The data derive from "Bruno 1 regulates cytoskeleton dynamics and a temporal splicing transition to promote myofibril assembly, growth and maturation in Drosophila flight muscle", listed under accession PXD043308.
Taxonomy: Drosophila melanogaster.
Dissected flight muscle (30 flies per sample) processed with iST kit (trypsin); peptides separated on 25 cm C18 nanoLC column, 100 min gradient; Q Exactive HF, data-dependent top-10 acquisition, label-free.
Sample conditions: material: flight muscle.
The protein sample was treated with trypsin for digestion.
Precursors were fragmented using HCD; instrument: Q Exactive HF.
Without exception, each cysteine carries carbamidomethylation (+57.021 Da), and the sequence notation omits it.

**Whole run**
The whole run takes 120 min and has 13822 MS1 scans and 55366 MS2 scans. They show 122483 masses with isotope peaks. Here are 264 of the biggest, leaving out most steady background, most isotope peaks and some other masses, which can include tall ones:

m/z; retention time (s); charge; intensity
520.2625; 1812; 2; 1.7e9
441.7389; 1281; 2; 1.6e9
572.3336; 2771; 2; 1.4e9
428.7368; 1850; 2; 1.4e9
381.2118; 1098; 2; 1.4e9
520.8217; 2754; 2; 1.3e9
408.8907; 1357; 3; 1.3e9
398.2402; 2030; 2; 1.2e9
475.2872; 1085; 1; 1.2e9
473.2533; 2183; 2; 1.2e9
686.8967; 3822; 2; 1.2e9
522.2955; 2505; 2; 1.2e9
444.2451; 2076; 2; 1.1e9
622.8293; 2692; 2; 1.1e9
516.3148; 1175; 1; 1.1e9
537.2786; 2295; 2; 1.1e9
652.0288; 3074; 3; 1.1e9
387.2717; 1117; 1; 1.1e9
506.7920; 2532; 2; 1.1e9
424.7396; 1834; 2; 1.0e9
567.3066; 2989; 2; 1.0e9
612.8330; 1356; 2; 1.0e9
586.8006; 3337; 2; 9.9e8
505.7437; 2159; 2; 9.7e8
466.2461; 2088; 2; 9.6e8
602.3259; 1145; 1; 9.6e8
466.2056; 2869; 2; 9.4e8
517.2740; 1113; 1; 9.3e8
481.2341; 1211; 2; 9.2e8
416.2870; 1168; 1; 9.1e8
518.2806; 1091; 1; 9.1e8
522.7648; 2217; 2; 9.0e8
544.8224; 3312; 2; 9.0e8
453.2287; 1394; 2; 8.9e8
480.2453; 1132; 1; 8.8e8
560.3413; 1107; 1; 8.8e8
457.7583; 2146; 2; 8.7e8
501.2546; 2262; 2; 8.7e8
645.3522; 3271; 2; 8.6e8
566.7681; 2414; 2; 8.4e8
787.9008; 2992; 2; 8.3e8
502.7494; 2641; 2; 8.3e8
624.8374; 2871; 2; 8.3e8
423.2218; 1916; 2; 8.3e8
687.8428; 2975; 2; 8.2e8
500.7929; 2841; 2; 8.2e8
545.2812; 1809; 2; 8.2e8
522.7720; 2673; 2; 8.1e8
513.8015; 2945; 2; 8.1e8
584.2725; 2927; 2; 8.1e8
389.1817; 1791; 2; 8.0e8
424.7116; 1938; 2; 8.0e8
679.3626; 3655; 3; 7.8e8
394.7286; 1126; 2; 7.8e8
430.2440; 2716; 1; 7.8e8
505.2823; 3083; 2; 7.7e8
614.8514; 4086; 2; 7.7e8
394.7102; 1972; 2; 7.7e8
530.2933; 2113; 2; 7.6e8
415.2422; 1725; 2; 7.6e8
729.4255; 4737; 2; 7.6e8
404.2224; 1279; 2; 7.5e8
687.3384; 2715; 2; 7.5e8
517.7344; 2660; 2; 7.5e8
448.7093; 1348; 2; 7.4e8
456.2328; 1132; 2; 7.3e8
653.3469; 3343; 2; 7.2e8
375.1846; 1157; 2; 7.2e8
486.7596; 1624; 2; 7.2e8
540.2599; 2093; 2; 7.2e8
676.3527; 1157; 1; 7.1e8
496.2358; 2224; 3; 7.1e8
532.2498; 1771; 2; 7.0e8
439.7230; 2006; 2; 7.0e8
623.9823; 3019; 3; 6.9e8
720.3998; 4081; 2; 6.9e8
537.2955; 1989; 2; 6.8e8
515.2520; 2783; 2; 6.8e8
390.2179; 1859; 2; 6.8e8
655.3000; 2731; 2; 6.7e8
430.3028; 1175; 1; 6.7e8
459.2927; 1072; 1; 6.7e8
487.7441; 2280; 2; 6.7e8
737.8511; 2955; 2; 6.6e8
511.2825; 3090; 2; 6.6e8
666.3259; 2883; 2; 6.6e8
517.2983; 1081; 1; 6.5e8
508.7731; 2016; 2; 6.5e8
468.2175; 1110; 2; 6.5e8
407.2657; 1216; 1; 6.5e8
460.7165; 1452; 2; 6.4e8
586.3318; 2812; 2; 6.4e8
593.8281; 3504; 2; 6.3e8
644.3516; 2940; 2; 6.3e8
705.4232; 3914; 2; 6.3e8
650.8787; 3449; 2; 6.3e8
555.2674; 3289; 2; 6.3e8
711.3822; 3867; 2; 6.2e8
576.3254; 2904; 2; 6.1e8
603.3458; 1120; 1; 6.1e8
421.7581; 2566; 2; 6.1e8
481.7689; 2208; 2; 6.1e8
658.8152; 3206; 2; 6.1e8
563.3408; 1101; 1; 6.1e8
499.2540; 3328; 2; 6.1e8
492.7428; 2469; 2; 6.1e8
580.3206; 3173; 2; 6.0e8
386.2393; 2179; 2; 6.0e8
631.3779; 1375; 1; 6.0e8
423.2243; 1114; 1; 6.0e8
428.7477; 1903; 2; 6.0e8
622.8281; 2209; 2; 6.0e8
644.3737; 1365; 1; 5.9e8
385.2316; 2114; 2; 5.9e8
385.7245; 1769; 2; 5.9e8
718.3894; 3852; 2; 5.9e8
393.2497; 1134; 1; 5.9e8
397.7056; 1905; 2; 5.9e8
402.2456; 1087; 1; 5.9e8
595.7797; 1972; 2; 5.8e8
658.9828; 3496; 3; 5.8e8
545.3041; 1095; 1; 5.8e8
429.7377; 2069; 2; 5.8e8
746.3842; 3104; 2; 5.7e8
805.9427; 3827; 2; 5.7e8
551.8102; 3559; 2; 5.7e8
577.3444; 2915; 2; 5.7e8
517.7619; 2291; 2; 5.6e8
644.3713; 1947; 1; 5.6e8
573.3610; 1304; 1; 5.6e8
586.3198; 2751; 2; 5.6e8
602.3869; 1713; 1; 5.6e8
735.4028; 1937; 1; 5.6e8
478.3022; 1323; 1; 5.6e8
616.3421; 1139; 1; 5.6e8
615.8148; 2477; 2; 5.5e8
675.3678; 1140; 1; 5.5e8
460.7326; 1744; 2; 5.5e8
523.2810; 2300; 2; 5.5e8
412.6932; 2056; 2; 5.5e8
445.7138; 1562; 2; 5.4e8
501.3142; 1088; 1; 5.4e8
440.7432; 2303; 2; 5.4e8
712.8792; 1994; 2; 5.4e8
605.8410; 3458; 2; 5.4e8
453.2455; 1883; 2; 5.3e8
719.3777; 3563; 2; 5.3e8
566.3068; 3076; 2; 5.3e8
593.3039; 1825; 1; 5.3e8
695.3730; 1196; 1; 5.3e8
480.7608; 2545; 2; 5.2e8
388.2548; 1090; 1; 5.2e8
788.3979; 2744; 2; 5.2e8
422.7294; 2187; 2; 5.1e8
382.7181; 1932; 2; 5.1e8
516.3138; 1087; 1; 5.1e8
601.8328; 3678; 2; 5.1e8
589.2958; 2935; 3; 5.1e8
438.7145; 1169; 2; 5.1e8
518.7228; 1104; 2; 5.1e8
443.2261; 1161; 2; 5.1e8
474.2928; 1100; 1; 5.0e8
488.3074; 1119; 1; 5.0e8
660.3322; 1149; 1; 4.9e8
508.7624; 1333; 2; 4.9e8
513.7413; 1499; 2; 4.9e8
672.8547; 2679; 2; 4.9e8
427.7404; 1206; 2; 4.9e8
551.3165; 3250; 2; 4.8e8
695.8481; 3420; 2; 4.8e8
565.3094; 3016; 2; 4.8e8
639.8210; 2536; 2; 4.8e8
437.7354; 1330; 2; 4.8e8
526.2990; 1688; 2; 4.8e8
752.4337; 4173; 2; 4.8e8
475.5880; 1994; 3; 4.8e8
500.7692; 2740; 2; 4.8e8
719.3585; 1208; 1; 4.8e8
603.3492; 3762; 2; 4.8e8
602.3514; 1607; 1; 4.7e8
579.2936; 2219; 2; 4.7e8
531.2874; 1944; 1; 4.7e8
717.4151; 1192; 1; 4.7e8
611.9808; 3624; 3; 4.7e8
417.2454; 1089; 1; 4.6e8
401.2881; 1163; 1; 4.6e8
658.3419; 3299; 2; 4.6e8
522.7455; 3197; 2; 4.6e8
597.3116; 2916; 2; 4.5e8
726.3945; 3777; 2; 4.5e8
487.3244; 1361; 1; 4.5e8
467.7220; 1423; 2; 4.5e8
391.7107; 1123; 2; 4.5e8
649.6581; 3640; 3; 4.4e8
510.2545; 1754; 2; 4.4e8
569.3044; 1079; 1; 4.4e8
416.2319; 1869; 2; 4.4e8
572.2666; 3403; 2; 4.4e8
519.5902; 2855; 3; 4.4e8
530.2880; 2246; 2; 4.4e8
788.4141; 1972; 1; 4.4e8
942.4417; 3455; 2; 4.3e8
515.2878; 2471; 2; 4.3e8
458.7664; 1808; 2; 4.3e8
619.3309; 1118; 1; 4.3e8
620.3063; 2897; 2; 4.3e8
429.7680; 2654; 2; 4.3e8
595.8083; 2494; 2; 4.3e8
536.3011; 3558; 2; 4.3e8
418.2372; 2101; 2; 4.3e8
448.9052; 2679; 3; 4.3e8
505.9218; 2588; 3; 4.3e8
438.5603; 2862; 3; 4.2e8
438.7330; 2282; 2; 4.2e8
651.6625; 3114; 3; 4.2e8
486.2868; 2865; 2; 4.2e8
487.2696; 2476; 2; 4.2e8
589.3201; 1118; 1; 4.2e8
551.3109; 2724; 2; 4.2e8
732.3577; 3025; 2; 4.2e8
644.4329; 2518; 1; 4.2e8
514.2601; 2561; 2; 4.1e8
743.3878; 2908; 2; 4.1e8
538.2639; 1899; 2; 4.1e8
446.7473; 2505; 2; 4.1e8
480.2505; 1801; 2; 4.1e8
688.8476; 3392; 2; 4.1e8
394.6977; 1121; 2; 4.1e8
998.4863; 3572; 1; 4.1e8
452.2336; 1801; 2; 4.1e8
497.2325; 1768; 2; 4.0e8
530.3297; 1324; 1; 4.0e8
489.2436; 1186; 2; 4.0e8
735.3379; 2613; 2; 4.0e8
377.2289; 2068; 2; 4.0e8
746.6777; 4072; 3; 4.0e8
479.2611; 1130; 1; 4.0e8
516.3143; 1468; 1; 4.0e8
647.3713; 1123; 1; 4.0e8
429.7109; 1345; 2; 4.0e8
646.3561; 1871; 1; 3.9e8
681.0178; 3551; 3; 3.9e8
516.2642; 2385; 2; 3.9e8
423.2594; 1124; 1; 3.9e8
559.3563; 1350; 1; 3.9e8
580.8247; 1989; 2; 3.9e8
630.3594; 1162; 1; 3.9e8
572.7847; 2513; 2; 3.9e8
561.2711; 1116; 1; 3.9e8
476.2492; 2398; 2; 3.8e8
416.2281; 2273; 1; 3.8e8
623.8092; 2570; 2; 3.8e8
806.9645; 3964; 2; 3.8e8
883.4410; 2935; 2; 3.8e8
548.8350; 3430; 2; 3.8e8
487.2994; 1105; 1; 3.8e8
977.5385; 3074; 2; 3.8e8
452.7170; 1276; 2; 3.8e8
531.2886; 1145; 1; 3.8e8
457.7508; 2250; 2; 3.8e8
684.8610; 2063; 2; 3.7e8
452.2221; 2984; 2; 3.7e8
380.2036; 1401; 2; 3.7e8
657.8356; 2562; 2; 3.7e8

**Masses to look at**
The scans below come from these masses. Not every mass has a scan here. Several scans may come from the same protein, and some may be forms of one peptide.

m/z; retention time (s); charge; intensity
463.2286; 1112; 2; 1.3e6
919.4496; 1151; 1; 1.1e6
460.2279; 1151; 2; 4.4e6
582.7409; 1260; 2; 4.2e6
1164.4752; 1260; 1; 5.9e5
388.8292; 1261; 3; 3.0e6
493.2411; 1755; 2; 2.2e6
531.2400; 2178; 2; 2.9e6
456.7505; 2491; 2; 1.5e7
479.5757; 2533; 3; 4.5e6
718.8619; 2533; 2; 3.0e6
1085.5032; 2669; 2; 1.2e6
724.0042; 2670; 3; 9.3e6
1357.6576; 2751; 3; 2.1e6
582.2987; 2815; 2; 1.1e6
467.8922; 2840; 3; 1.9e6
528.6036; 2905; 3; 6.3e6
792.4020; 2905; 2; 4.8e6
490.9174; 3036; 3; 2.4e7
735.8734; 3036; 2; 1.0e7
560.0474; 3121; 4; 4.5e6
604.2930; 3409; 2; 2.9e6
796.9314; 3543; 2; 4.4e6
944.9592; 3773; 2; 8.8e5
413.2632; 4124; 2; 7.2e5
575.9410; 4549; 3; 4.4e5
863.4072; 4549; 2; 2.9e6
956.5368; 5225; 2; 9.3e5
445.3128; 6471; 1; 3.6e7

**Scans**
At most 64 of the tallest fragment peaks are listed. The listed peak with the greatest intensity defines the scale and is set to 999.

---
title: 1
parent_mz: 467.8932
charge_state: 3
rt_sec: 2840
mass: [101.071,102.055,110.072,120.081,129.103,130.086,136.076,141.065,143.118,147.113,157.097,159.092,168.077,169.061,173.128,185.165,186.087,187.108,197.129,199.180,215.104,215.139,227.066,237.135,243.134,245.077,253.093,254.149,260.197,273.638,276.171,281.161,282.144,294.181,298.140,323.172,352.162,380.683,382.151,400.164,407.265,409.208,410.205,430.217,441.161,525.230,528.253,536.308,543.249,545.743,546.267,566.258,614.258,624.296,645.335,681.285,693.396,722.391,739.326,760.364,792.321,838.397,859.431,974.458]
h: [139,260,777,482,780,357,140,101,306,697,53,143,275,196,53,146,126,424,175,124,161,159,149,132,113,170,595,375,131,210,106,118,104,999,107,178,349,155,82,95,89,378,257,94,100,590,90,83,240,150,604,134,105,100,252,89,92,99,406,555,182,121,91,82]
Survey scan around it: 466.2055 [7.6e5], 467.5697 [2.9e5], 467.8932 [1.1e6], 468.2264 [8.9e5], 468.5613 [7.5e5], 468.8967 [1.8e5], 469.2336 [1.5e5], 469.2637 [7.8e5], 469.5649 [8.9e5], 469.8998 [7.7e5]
Ions assigned:
mz,ion
147.113,y1
294.181,y2
409.208,y3
546.267,y4
273.638,y4 2+
645.335,y5
323.172,y5 2+
760.364,y6
380.683,y6 2+
859.431,y7
430.217,y7 2+
974.458,y8
186.087,b2
129.103,y1-H2O
130.086,y1-NH3
276.171,y2-H2O
528.253,y4-H2O
168.077,b2-H2O
169.061,b2-NH3
281.161,b3-H2O
282.144,b3-NH3
410.205,b4-H2O
525.230,b5-H2O
624.296,b6-H2O
739.326,b7-H2O
838.397,b8-H2O
545.743,b10-H2O 2+
101.071,a1
187.108,int. DV-CO
215.104,int. DV
215.139,int. IE-CO
227.066,int. ED-H2O
237.135,int. VH
243.134,int. IE
245.077,int. ED
253.093,int. HD
352.162,int. DVH
400.164,int. HDF
102.055,immonium E
110.072,immonium H
120.081,immonium F
Candidate peptides:
- QGIEDVDVHDFK (99%)

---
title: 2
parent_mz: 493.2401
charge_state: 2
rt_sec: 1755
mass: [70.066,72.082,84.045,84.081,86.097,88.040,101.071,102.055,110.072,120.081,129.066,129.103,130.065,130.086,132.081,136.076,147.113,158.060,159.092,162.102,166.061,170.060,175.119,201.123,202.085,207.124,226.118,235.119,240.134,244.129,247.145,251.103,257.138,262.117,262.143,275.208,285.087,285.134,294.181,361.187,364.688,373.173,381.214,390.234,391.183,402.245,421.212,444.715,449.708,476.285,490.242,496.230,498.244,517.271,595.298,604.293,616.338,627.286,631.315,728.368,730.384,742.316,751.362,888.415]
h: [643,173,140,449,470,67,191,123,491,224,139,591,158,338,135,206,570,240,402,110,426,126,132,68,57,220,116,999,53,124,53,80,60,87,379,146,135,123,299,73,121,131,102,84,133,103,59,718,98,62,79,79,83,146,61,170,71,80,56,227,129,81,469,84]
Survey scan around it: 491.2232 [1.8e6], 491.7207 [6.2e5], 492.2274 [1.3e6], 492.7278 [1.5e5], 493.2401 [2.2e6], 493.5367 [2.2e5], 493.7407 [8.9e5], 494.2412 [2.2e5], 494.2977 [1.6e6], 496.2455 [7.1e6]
Ions assigned:
mz,ion
147.113,y1
262.143,y2
391.183,y3
604.293,y5
751.362,y6
888.415,y7
444.715,y7 2+
235.119,b2
496.230,b4
595.298,b5
129.103,y1-H2O
130.086,y1-NH3
244.129,y2-H2O
373.173,y3-H2O
207.124,a2
257.138,int. HF-CO
262.117,int. FN
285.134,int. HF
361.187,int. FNV
498.244,int. HFNV
70.066,immonium P
72.082,immonium V
84.045,immonium E-H2O
84.081,immonium K-NH3
88.040,immonium D
102.055,immonium E
110.072,immonium H
120.081,immonium F
Candidate peptides:
- PHFNVEDK (99%)

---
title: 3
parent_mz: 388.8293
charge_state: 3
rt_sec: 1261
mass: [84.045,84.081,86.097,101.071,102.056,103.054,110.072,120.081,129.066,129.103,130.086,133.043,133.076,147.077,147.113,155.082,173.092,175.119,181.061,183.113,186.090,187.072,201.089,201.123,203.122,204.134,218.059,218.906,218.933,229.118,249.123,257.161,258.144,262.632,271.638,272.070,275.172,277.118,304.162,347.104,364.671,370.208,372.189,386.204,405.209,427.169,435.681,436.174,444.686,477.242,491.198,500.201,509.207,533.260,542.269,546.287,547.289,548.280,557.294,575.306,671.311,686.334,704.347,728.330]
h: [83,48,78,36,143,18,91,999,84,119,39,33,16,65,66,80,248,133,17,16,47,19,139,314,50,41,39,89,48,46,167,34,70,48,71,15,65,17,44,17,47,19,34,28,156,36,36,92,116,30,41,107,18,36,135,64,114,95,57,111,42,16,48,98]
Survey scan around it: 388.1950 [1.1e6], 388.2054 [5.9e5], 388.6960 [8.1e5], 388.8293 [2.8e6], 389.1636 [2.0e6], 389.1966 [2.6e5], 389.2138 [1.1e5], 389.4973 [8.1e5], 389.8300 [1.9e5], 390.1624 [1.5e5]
Ions assigned:
mz,ion
175.119,y1
304.162,y2
405.209,y3
542.269,y4
271.638,y4 2+
671.311,y5
728.330,y6
364.671,y6 2+
444.686,y7 2+
509.207,y8 2+
277.118,b2
262.632,y4-H2O 2+
435.681,y7-H2O 2+
436.174,y7-NH3 2+
500.201,y8-H2O 2+
249.123,a2
187.072,int. GE
218.059,int. CG
347.104,int. ECG
84.045,immonium E-H2O
102.056,immonium E
110.072,immonium H
120.081,immonium F
133.043,immonium C(cam)
Candidate peptides:
- FECGEHTER (99%)

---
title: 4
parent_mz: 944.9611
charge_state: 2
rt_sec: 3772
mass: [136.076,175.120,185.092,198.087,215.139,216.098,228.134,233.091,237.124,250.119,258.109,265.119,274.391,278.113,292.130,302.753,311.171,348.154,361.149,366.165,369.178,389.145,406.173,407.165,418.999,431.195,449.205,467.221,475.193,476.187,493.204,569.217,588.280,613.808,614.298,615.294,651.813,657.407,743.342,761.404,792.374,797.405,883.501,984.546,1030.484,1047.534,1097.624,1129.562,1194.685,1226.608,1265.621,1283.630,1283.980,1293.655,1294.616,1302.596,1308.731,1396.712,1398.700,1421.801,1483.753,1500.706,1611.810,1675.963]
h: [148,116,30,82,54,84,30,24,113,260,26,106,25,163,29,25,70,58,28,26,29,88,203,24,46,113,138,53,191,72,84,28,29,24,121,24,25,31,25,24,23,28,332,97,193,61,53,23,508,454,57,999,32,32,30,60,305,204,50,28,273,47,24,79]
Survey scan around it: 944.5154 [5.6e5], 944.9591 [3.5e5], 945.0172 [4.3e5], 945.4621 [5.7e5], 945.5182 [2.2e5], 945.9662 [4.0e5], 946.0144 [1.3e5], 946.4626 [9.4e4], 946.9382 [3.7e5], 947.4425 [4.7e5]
Ions assigned:
mz,ion
175.120,y1
467.221,y3
614.298,y4
743.342,y5
1030.484,y8
1129.562,y9
1226.608,y10
613.808,y10 2+
1283.630,y11
1396.712,y12
1483.753,y13
1611.810,y14
278.113,b2
406.173,b3
493.204,b4
1265.621,y11-H2O
797.405,y14-H2O 2+
389.145,b3-NH3
475.193,b4-H2O
476.187,b4-NH3
588.280,b5-H2O
250.119,a2
198.087,int. QS-H2O
216.098,int. QS
292.130,int. YQ
136.076,immonium Y
Candidate peptides:
- NYQSIGPVSSLEFYER (99%)
Apparently also in the isolation window: TYTTINPLTPELGAQLR/2 at m/z 944.51, with b2 265.119, b3 366.165, y6 657.407, y8 883.501, y9 984.546, y11 1194.685, y12 1308.731

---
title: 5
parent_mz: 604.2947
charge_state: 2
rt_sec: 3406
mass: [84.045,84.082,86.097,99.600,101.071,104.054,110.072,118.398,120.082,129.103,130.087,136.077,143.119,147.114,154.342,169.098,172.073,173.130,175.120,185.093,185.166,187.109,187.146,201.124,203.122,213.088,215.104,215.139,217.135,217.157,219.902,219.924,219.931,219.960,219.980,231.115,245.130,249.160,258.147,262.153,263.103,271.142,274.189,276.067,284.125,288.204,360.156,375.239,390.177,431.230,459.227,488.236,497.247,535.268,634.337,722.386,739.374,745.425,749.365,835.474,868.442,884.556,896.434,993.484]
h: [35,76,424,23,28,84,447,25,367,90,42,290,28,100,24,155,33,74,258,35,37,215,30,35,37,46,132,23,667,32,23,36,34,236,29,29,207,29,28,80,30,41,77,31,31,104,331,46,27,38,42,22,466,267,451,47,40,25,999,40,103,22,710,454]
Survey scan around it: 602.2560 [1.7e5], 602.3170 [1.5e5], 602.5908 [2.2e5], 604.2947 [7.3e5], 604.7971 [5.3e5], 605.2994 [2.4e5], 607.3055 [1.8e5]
Ions assigned:
mz,ion
175.120,y1
262.153,y2
375.239,y3
535.268,y4
634.337,y5
749.365,y6
896.434,y7
993.484,y8
497.247,y8 2+
215.104,b2
459.227,b4
187.109,a2
431.230,a4
173.130,int. LS-CO
185.093,int. DP-CO
201.124,int. LS
213.088,int. DP
217.135,int. PF-CO
245.130,int. PF
263.103,int. FD
360.156,int. DPF
86.097,immonium L/I
120.082,immonium F
Candidate peptides:
- VDPFDVCLSR (99%)

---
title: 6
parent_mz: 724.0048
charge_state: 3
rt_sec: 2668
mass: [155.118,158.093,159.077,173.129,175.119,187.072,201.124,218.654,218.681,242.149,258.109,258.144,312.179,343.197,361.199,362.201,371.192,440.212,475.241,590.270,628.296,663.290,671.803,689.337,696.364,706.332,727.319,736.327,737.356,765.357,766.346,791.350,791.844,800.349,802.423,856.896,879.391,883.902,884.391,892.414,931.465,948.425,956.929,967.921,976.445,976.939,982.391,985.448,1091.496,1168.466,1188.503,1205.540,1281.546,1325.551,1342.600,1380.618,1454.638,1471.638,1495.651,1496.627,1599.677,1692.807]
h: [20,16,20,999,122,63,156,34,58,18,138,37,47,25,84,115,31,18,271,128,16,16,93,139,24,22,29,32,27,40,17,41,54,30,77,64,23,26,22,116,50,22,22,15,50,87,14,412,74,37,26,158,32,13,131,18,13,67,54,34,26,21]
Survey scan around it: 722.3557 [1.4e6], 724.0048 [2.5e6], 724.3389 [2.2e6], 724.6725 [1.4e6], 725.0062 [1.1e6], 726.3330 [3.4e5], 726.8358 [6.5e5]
Ions assigned:
mz,ion
175.119,y1
312.179,y2
475.241,y3
590.270,y4
689.337,y5
802.423,y6
931.465,y7
1091.496,y8
1205.540,y9
1342.600,y10
671.803,y10 2+
1471.638,y11
736.327,y11 2+
800.349,y12 2+
856.896,y13 2+
892.414,y14 2+
956.929,y15 2+
985.448,y16 2+
201.124,b2
258.144,b3
158.093,y1-NH3
1188.503,y9-NH3
663.290,y10-NH3 2+
727.319,y11-H2O 2+
791.350,y12-H2O 2+
791.844,y12-NH3 2+
883.902,y14-NH3 2+
976.445,y16-H2O 2+
976.939,y16-NH3 2+
440.212,b5-H2O
173.129,a2
159.077,int. GE-CO
187.072,int. GE
242.149,int. LQ
258.109,int. QE
371.192,int. LQE
Candidate peptides:
- TVGEALQEHNCEIVDYHR (99%)

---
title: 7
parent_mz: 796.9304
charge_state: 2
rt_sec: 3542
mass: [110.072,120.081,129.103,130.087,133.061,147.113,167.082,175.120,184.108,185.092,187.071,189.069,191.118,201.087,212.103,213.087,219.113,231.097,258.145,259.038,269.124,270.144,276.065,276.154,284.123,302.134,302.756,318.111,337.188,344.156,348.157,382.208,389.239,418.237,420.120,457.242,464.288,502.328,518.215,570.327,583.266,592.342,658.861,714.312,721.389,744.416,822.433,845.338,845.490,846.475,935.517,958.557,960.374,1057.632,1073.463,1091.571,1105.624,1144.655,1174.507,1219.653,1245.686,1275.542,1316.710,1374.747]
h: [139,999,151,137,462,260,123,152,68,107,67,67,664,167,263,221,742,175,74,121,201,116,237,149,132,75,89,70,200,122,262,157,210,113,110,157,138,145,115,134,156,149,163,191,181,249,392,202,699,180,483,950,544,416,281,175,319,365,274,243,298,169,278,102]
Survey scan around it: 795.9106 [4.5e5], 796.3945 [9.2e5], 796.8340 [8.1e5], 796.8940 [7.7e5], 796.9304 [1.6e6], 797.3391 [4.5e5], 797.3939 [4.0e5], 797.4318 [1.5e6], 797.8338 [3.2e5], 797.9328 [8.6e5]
Ions assigned:
mz,ion
147.113,y1
276.154,y2
389.239,y3
502.328,y4
744.416,y6
958.557,y8
1057.632,y9
1144.655,y10
1245.686,y11
1374.747,y12
219.113,b2
348.157,b3
129.103,y1-H2O
130.087,y1-NH3
258.145,y2-H2O
518.215,b5-H2O
191.118,a2
284.123,int. AET-H2O
302.134,int. AET
344.156,int. TNQ
457.242,int. ITNQ
120.081,immonium F
Candidate peptides:
- FAETSVITNQLLEK (99%)
Apparently also in the isolation window: MGETTIDMMYGGMR/2 at m/z 796.83, with y1 175.120, b2 189.069, b3 318.111, y5 583.266, y6 714.312, y8 960.374, y9 1073.463, y10 1174.507

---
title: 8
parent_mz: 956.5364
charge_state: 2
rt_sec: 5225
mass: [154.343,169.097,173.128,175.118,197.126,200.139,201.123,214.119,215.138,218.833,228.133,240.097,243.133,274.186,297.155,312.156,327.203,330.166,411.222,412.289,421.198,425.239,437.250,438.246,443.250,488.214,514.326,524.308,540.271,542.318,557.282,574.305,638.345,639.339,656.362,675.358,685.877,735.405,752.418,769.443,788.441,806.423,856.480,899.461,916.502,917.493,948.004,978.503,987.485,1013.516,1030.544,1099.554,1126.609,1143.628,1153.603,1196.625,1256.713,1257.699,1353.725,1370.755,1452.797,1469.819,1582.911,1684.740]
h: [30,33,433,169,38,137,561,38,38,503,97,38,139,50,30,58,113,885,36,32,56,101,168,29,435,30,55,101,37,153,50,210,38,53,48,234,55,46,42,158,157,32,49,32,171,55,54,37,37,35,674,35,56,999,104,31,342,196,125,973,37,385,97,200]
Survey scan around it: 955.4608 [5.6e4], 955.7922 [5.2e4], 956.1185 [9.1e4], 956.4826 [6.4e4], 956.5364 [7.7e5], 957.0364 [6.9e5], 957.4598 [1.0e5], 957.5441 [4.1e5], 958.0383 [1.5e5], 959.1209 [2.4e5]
Ions assigned: -
Candidate peptides: unidentified

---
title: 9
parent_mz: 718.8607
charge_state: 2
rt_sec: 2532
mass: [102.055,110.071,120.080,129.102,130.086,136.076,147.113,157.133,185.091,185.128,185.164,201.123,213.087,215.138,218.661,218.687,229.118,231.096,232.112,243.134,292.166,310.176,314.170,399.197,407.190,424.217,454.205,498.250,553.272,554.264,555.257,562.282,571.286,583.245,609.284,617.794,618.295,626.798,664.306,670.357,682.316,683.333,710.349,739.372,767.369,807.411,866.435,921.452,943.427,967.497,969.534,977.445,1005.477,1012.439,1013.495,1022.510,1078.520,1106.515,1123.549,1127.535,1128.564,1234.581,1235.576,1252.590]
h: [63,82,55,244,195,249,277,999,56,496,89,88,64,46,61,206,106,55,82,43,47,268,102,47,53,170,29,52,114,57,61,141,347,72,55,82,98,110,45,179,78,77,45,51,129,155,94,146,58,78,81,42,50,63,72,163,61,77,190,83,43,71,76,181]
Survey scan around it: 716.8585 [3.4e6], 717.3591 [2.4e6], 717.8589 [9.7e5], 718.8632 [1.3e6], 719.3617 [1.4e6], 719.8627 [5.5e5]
Ions assigned:
mz,ion
147.113,y1
310.176,y2
424.217,y3
571.286,y4
670.357,y5
807.411,y6
921.452,y7
1022.510,y8
1123.549,y9
562.282,y9 2+
1252.590,y10
626.798,y10 2+
683.333,y11 2+
185.128,b2
314.170,b3
767.369,b7
866.435,b8
1013.495,b9
1127.535,b10
129.102,y1-H2O
130.086,y1-NH3
292.166,y2-H2O
407.190,y3-NH3
554.264,y4-NH3
1005.477,y8-NH3
1106.515,y9-NH3
553.272,y9-H2O 2+
1234.581,y10-H2O
1235.576,y10-NH3
617.794,y10-H2O 2+
618.295,y10-NH3 2+
498.250,b5-H2O
157.133,a2
739.372,a7
710.349,prec-NH3 2+
213.087,int. ET-H2O
215.138,int. LE-CO
231.096,int. ET
243.134,int. LE
454.205,int. TTNH
102.055,immonium E
110.071,immonium H
120.080,immonium F
136.076,immonium Y
Candidate peptides:
- ALETTNHVFNYK (99%)

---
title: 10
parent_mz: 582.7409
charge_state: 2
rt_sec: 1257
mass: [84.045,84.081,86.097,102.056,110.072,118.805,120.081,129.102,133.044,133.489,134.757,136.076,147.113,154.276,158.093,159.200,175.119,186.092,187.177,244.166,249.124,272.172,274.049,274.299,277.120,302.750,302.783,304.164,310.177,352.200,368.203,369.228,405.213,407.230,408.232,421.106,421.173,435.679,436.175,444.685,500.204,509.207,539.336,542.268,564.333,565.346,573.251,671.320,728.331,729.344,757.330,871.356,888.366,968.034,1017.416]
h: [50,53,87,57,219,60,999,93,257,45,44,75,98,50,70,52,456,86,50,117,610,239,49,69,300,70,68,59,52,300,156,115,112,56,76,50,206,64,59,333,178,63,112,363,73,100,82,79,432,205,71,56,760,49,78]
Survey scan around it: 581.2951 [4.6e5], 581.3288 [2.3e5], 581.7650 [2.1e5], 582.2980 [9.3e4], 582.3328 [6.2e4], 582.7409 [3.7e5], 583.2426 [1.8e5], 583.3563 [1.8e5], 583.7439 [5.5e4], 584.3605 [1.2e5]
Same neutral mass as scan 3, at another charge and at about the same time. Shared peaks include that scan's y1, y2, y3, y4, y5, y6, y7 2+ and y8 2+.
Ions assigned:
mz,ion
175.119,y1
304.164,y2
405.213,y3
542.268,y4
671.320,y5
728.331,y6
888.366,y7
444.685,y7 2+
1017.416,y8
509.207,y8 2+
277.120,b2
158.093,y1-NH3
435.679,y7-H2O 2+
436.175,y7-NH3 2+
500.204,y8-H2O 2+
249.124,a2
84.045,immonium E-H2O
102.056,immonium E
110.072,immonium H
120.081,immonium F
133.044,immonium C(cam)
Candidate peptides:
- FECGEHTER (99%)

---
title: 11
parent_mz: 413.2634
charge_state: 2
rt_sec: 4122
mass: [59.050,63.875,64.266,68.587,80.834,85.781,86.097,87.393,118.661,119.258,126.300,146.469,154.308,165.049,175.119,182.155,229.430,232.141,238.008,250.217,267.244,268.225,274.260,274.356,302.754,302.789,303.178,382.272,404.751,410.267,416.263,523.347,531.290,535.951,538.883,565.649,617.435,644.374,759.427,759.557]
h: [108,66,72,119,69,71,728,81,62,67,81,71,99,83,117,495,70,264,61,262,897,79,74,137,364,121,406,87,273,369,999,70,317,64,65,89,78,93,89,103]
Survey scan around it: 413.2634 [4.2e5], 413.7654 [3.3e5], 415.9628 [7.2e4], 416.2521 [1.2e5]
Ions assigned: -
Candidate peptides: no confident match

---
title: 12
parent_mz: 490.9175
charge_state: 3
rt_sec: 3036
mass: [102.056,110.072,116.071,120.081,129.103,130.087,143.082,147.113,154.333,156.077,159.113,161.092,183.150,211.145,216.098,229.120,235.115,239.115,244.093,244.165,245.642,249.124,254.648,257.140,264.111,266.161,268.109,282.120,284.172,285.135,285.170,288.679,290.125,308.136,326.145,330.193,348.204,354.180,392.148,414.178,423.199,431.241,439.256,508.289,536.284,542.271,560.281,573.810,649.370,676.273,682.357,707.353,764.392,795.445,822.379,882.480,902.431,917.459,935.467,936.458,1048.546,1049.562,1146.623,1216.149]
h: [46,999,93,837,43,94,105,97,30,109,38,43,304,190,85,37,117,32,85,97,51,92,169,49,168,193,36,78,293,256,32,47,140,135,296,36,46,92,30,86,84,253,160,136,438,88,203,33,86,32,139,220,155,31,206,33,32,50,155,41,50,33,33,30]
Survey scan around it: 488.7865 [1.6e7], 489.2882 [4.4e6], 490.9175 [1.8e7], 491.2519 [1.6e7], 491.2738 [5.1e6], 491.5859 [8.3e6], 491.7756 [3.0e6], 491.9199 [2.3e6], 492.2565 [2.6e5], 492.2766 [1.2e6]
Ions assigned:
mz,ion
147.113,y1
284.172,y2
431.241,y3
560.281,y4
707.353,y5
354.180,y5 2+
822.379,y6
935.467,y7
1048.546,y8
326.145,b3
423.199,b4
536.284,b5
649.370,b6
764.392,b7
129.103,y1-H2O
130.087,y1-NH3
266.161,y2-H2O
542.271,y4-H2O
917.459,y7-H2O
308.136,b3-H2O
161.092,a2
508.289,a5
183.150,int. PL-CO
211.145,int. PL
229.120,int. LD
239.115,int. TH
257.140,int. FH-CO
285.135,int. FH
348.204,int. HPL
392.148,int. DFE
414.178,int. EFH
439.256,int. PLLD
102.056,immonium E
110.072,immonium H
120.081,immonium F
Candidate peptides:
- STHPLLDFEFHK (99%)

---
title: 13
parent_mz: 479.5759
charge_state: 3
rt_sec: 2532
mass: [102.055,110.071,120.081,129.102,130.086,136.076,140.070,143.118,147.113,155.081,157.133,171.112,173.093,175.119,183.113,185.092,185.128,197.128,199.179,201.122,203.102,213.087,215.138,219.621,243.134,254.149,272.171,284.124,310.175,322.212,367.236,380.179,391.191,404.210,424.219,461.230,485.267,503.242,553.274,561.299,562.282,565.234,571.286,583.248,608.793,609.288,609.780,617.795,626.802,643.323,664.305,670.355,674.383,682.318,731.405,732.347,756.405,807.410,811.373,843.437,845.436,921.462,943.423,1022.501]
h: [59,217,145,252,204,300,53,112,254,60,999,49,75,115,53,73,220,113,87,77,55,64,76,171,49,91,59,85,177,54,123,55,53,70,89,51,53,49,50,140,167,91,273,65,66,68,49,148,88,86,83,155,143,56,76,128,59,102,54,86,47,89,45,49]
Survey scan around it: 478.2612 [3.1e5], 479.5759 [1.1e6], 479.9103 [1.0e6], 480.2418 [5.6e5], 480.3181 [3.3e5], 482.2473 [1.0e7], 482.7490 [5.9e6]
The same neutral mass as scan 9, in a different charge state and at about the same time. Shared peaks include that scan's y3, y4, y5, y6, y7, y8, y9 2+ and y10 2+.
Ions assigned:
mz,ion
147.113,y1
310.175,y2
424.219,y3
571.286,y4
670.355,y5
807.410,y6
404.210,y6 2+
921.462,y7
461.230,y7 2+
1022.501,y8
562.282,y9 2+
626.802,y10 2+
185.128,b2
129.102,y1-H2O
130.086,y1-NH3
503.242,y8-NH3 2+
553.274,y9-H2O 2+
617.795,y10-H2O 2+
157.133,a2
185.092,int. TT-H2O
203.102,int. TT
215.138,int. LE-CO
243.134,int. LE
102.055,immonium E
110.071,immonium H
120.081,immonium F
136.076,immonium Y
Candidate peptides:
- ALETTNHVFNYK (99%)

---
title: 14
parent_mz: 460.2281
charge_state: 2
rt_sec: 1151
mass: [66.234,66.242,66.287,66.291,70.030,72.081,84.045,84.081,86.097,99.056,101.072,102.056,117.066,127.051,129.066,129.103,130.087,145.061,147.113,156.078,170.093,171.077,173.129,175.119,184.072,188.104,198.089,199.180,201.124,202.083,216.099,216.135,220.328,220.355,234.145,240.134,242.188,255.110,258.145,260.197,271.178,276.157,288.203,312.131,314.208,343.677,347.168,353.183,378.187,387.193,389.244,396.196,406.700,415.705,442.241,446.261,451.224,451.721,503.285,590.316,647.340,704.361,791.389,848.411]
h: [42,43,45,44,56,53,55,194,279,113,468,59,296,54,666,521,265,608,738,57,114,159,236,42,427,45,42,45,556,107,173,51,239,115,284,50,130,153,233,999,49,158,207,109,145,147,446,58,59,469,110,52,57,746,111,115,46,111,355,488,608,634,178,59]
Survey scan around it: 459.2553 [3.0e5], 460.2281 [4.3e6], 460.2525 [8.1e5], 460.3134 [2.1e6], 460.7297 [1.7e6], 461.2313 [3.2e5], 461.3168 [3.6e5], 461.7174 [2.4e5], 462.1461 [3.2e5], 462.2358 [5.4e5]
Ions assigned:
mz,ion
147.113,y1
276.157,y2
389.244,y3
446.261,y4
503.285,y5
590.316,y6
647.340,y7
704.361,y8
791.389,y9
396.196,y9 2+
848.411,y10
129.066,b2
216.099,b3
129.103,y1-H2O
130.087,y1-NH3
258.145,y2-H2O
343.677,y8-H2O 2+
387.193,y9-H2O 2+
415.705,y10-H2O 2+
198.089,b3-H2O
255.110,b4-H2O
312.131,b5-H2O
101.072,a2
188.104,a3
451.224,prec-H2O 2+
451.721,prec-NH3 2+
117.066,int. GS-CO
127.051,int. GS-H2O
145.061,int. GS
184.072,int. GSG-H2O
202.083,int. GSG
84.045,immonium E-H2O
84.081,immonium K-NH3
86.097,immonium L/I
102.056,immonium E
Candidate peptides:
- AGSGGSGGLEK (99%)

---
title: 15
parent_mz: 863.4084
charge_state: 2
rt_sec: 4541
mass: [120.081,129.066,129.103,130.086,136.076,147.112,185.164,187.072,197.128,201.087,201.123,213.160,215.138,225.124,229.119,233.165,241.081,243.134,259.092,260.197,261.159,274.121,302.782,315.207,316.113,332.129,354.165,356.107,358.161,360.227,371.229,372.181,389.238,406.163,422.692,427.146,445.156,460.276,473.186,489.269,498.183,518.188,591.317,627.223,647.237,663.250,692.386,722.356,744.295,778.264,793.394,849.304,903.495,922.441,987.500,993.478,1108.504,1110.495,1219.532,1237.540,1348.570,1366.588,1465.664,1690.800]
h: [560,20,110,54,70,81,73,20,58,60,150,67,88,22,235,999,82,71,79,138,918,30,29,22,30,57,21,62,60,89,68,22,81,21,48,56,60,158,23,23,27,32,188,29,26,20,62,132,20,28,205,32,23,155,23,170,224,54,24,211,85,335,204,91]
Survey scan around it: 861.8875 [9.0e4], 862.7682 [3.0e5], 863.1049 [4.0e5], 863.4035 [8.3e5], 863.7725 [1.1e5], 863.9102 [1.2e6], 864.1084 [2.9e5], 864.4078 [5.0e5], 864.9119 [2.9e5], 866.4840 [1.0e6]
Ions assigned:
mz,ion
147.112,y1
260.197,y2
389.238,y3
460.276,y4
591.317,y5
722.356,y6
793.394,y7
922.441,y8
993.478,y9
1108.504,y10
1237.540,y11
1366.588,y12
1465.664,y13
261.159,b2
360.227,b3
489.269,b4
129.103,y1-H2O
130.086,y1-NH3
371.229,y3-H2O
1219.532,y11-H2O
1348.570,y12-H2O
233.165,a2
185.164,int. LV-CO
187.072,int. DA
201.087,int. AE
201.123,int. VE-CO
213.160,int. LV
215.138,int. EL-CO
225.124,int. EL-H2O
229.119,int. VE
241.081,int. EE-H2O
243.134,int. EL
259.092,int. EE
316.113,int. EDA
332.129,int. EAM
358.161,int. VEE
445.156,int. EEDA
473.186,int. VEED
120.081,immonium F
Candidate peptides:
- FLVEEDAEAMMAELK (99%)

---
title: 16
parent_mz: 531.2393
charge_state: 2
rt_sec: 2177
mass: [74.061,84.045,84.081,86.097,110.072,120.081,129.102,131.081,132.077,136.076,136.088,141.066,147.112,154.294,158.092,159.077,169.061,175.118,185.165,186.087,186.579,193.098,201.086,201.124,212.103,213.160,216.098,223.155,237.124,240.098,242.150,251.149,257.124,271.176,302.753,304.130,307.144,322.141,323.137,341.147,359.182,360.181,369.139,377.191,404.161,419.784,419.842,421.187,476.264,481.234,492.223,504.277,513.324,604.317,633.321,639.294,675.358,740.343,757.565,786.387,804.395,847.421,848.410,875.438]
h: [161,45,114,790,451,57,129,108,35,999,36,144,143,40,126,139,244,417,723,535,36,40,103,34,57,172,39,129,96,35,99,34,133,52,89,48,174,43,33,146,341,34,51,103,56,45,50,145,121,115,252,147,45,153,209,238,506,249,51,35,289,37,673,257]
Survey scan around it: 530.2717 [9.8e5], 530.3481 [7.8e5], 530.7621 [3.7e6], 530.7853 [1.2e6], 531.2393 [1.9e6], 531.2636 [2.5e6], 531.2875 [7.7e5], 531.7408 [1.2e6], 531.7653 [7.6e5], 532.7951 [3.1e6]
Ions assigned:
mz,ion
147.112,y1
307.144,y2
421.187,y3
492.223,y4
639.294,y5
740.343,y6
159.077,b2
322.141,b3
129.102,y1-H2O
404.161,y3-NH3
141.066,b2-H2O
304.130,b3-H2O
74.061,a1
131.081,a2
84.081,immonium K-NH3
120.081,immonium F
136.076,immonium Y
Candidate peptides:
- TGYTFANCK (99%)

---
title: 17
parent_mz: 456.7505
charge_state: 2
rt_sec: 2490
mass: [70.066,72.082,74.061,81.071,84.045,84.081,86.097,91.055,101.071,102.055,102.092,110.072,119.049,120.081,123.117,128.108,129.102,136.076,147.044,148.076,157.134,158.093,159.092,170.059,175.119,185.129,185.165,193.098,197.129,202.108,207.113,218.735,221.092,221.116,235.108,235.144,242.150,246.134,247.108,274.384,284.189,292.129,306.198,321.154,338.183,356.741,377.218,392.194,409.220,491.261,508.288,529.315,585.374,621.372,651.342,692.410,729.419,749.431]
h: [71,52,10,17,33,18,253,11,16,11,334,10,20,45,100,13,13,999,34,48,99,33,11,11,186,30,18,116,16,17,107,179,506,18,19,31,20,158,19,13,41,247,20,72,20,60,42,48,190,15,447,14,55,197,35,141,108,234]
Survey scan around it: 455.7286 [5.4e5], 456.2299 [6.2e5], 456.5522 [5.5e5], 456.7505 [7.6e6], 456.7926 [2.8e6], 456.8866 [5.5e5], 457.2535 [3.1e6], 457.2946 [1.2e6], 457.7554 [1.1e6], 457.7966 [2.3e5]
Ions assigned:
mz,ion
175.119,y1
338.183,y2
409.220,y3
508.288,y4
621.372,y5
692.410,y6
749.431,y7
221.092,b2
292.129,b3
158.093,y1-NH3
321.154,y2-NH3
392.194,y3-NH3
491.261,y4-NH3
246.134,y4-NH3 2+
193.098,a2
157.134,int. AI-CO
185.129,int. AI
207.113,int. AY-CO
235.108,int. AY
242.150,int. GAI
72.082,immonium V
86.097,immonium L/I
136.076,immonium Y
Candidate peptides:
- YGAIVAYR (99%)

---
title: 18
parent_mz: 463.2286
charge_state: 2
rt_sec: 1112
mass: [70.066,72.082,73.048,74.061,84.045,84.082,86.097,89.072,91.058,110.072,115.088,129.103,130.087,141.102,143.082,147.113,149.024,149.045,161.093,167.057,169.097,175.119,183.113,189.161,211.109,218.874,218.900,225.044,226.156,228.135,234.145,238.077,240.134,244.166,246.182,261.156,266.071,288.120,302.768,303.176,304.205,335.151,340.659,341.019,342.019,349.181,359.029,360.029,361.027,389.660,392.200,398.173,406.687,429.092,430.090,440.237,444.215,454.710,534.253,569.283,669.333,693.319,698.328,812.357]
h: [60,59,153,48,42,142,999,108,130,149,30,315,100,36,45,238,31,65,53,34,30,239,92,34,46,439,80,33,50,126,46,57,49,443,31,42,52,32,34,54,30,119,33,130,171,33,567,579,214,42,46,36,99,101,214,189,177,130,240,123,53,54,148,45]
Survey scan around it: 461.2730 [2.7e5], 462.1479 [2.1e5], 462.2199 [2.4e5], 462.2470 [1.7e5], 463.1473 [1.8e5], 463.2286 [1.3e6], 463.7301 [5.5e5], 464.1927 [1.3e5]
Ions assigned:
mz,ion
175.119,y1
303.176,y2
440.237,y3
569.283,y4
698.328,y5
812.357,y6
406.687,y6 2+
228.135,b2
340.659,y5-H2O 2+
398.173,y6-NH3 2+
211.109,b2-NH3
454.710,prec-NH3 2+
84.045,immonium E-H2O
86.097,immonium L/I
110.072,immonium H
Candidate peptides:
- LNEEHQR (99%)

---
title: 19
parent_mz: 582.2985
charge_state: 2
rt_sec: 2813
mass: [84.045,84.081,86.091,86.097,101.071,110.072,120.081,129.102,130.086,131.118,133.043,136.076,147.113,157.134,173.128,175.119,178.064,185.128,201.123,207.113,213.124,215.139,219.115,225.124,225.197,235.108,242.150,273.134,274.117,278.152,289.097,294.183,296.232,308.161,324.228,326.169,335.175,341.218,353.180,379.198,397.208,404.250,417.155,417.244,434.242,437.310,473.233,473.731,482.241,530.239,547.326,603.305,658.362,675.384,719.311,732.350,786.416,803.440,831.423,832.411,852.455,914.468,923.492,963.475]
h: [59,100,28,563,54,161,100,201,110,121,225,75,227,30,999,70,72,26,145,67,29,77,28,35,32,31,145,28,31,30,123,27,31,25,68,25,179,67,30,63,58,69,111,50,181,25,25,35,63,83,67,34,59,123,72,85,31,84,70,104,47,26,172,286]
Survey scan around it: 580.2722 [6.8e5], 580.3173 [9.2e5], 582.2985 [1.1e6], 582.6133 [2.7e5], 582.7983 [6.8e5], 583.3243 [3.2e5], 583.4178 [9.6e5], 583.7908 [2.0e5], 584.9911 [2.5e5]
Ions assigned:
mz,ion
147.113,y1
278.152,y2
335.175,y3
434.242,y4
547.326,y5
675.384,y6
803.440,y7
963.475,y8
482.241,y8 2+
201.123,b2
129.102,y1-H2O
130.086,y1-NH3
658.362,y6-NH3
786.416,y7-NH3
473.731,y8-NH3 2+
173.128,a2
242.150,int. QI
289.097,int. CQ
341.218,int. QIV
417.155,int. CQQ
530.239,int. ICQQ
84.045,immonium Q-NH3
84.081,immonium K-NH3
86.097,immonium L/I
101.071,immonium Q
133.043,immonium C(cam)
Candidate peptides:
- SICQQIVGMK (99%)

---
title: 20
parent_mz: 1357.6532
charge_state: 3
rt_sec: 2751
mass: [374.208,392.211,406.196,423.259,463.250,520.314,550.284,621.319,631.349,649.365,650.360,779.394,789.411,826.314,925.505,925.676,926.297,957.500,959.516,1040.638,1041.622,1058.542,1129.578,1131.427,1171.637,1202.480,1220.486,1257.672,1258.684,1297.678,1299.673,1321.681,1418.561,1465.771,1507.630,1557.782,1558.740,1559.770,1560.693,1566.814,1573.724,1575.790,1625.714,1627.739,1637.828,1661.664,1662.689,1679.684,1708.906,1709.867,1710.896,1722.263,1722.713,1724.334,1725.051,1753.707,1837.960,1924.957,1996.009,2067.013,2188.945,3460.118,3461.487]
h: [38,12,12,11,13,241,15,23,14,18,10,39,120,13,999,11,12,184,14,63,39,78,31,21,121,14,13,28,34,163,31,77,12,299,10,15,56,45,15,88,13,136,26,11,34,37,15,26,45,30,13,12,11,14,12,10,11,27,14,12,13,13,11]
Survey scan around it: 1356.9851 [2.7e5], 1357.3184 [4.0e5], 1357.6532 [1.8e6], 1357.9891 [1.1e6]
Ions assigned: -
Candidate peptides: none found

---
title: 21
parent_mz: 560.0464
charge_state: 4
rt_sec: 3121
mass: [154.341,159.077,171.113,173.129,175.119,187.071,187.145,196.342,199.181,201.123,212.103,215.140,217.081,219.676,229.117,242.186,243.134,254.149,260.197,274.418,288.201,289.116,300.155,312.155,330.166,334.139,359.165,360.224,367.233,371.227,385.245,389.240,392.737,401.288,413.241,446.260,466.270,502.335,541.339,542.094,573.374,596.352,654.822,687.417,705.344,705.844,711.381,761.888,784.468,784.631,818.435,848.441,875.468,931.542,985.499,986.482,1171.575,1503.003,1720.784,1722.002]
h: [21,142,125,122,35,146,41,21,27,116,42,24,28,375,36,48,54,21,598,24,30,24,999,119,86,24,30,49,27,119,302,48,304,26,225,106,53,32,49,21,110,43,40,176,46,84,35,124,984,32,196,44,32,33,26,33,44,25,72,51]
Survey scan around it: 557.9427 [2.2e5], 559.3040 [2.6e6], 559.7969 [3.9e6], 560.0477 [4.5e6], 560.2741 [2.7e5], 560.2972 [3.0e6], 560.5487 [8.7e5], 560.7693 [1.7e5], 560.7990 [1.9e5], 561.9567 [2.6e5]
Ions assigned:
mz,ion
360.224,y4
596.352,y6
711.381,y7
848.441,y8
985.499,y9
1171.575,y10
654.822,y11 2+
705.344,y12 2+
761.888,y13 2+
818.435,y14 2+
159.077,b2
254.149,b3-H2O
705.844,y12 2+ isotope
Candidate peptides:
- ASIDTILLTHWHHDHVGGVK isolated at M+1 (90%)

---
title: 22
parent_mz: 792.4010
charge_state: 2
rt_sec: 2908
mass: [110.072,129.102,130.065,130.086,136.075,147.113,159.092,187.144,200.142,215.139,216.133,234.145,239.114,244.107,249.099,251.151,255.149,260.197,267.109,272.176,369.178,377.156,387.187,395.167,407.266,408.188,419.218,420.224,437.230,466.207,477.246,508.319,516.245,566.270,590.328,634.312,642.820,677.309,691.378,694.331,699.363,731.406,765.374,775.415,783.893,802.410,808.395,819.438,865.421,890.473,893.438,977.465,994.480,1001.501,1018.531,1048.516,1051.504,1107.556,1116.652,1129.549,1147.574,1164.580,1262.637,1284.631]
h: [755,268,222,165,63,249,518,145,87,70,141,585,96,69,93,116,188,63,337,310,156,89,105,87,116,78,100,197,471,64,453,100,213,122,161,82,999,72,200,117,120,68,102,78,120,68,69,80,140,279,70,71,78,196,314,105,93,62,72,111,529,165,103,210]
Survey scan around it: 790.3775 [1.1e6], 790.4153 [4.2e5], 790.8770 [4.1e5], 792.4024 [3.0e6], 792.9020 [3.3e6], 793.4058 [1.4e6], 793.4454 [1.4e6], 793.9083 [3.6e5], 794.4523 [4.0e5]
Ions assigned:
mz,ion
147.113,y1
234.145,y2
420.224,y3
477.246,y4
590.328,y5
691.378,y6
819.438,y7
890.473,y8
1018.531,y9
1147.574,y10
1284.631,y11
642.820,y11 2+
699.363,y12 2+
437.230,b3
566.270,b4
694.331,b5
765.374,b6
994.480,b8
1107.556,b9
1164.580,b10
129.102,y1-H2O
130.086,y1-NH3
216.133,y2-H2O
802.410,y7-NH3
1001.501,y9-NH3
634.312,y11-NH3 2+
419.218,b3-H2O
677.309,b5-NH3
272.176,a2
783.893,prec-NH3 2+
187.144,int. TL-CO
215.139,int. TL
239.114,int. HE-CO
244.107,int. GW
249.099,int. HE-H2O
251.151,int. LH
267.109,int. HE
377.156,int. HEQ-H2O
395.167,int. HEQ
466.207,int. HEQA
110.072,immonium H
159.092,immonium W
Candidate peptides:
- WLHEQAQTLGWSK (99%)

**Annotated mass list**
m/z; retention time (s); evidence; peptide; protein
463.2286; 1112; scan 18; LNEEHQR; BVR
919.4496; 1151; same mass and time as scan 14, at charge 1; AGSGGSGGLEK; mEFTs
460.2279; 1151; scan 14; AGSGGSGGLEK; mEFTs
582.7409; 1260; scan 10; FECGEHTER; mEFTs
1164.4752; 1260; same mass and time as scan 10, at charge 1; FECGEHTER; mEFTs
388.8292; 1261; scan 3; FECGEHTER; mEFTs
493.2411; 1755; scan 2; PHFNVEDK; Bleomycin hydrolase (X2JEJ0)
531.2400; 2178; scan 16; TGYTFANCK; mEFTs
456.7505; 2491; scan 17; YGAIVAYR; mEFTs
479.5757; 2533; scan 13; ALETTNHVFNYK; Bleomycin hydrolase (X2JEJ0)
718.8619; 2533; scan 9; ALETTNHVFNYK; Bleomycin hydrolase (X2JEJ0)
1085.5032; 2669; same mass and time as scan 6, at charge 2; TVGEALQEHNCEIVDYHR; mEFTs
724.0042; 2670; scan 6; TVGEALQEHNCEIVDYHR; mEFTs
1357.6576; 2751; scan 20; unlabelled; -
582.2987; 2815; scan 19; SICQQIVGMK; mEFTs
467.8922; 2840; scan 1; QGIEDVDVHDFK; Bleomycin hydrolase (X2JEJ0)
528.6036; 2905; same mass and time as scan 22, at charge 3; WLHEQAQTLGWSK; mEFTs
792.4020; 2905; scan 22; WLHEQAQTLGWSK; mEFTs
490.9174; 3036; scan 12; STHPLLDFEFHK; mEFTs
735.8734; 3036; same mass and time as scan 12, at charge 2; STHPLLDFEFHK; mEFTs
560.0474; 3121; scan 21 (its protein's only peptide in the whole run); ASIDTILLTHWHHDHVGGVK isolated at M+1; CG12375 (rests on one peptide)
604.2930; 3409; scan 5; VDPFDVCLSR; Bleomycin hydrolase (X2JEJ0)
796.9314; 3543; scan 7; FAETSVITNQLLEK; Bleomycin hydrolase (X2JEJ0)
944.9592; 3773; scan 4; NYQSIGPVSSLEFYER; Bleomycin hydrolase (X2JEJ0)
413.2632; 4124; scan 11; unlabelled; -
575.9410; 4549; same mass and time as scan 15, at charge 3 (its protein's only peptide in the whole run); FLVEEDAEAMMAELK; TpnC41C (rests on one peptide)
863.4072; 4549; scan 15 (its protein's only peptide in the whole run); FLVEEDAEAMMAELK; TpnC41C (rests on one peptide)
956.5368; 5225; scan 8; unlabelled; -
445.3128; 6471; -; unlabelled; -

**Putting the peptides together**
- Scans 1, 2, 4, 5, 7, 9 and 13: 6 peptides of Bleomycin hydrolase (Dmel\CG1440, X2JEJ0). These scans cover residues 97-110, 131-140, 142-153, 338-353, 357-364 and 433-444 of its 551 residues.
- Scans 3, 6, 10, 12, 14, 16, 17, 19 and 22: 8 peptides of Elongation factor Ts, mitochondrial (mEFTs, Q9VJC7). These scans cover residues 19-29, 39-47, 63-75, 215-244 and 278-304 of its 318 residues.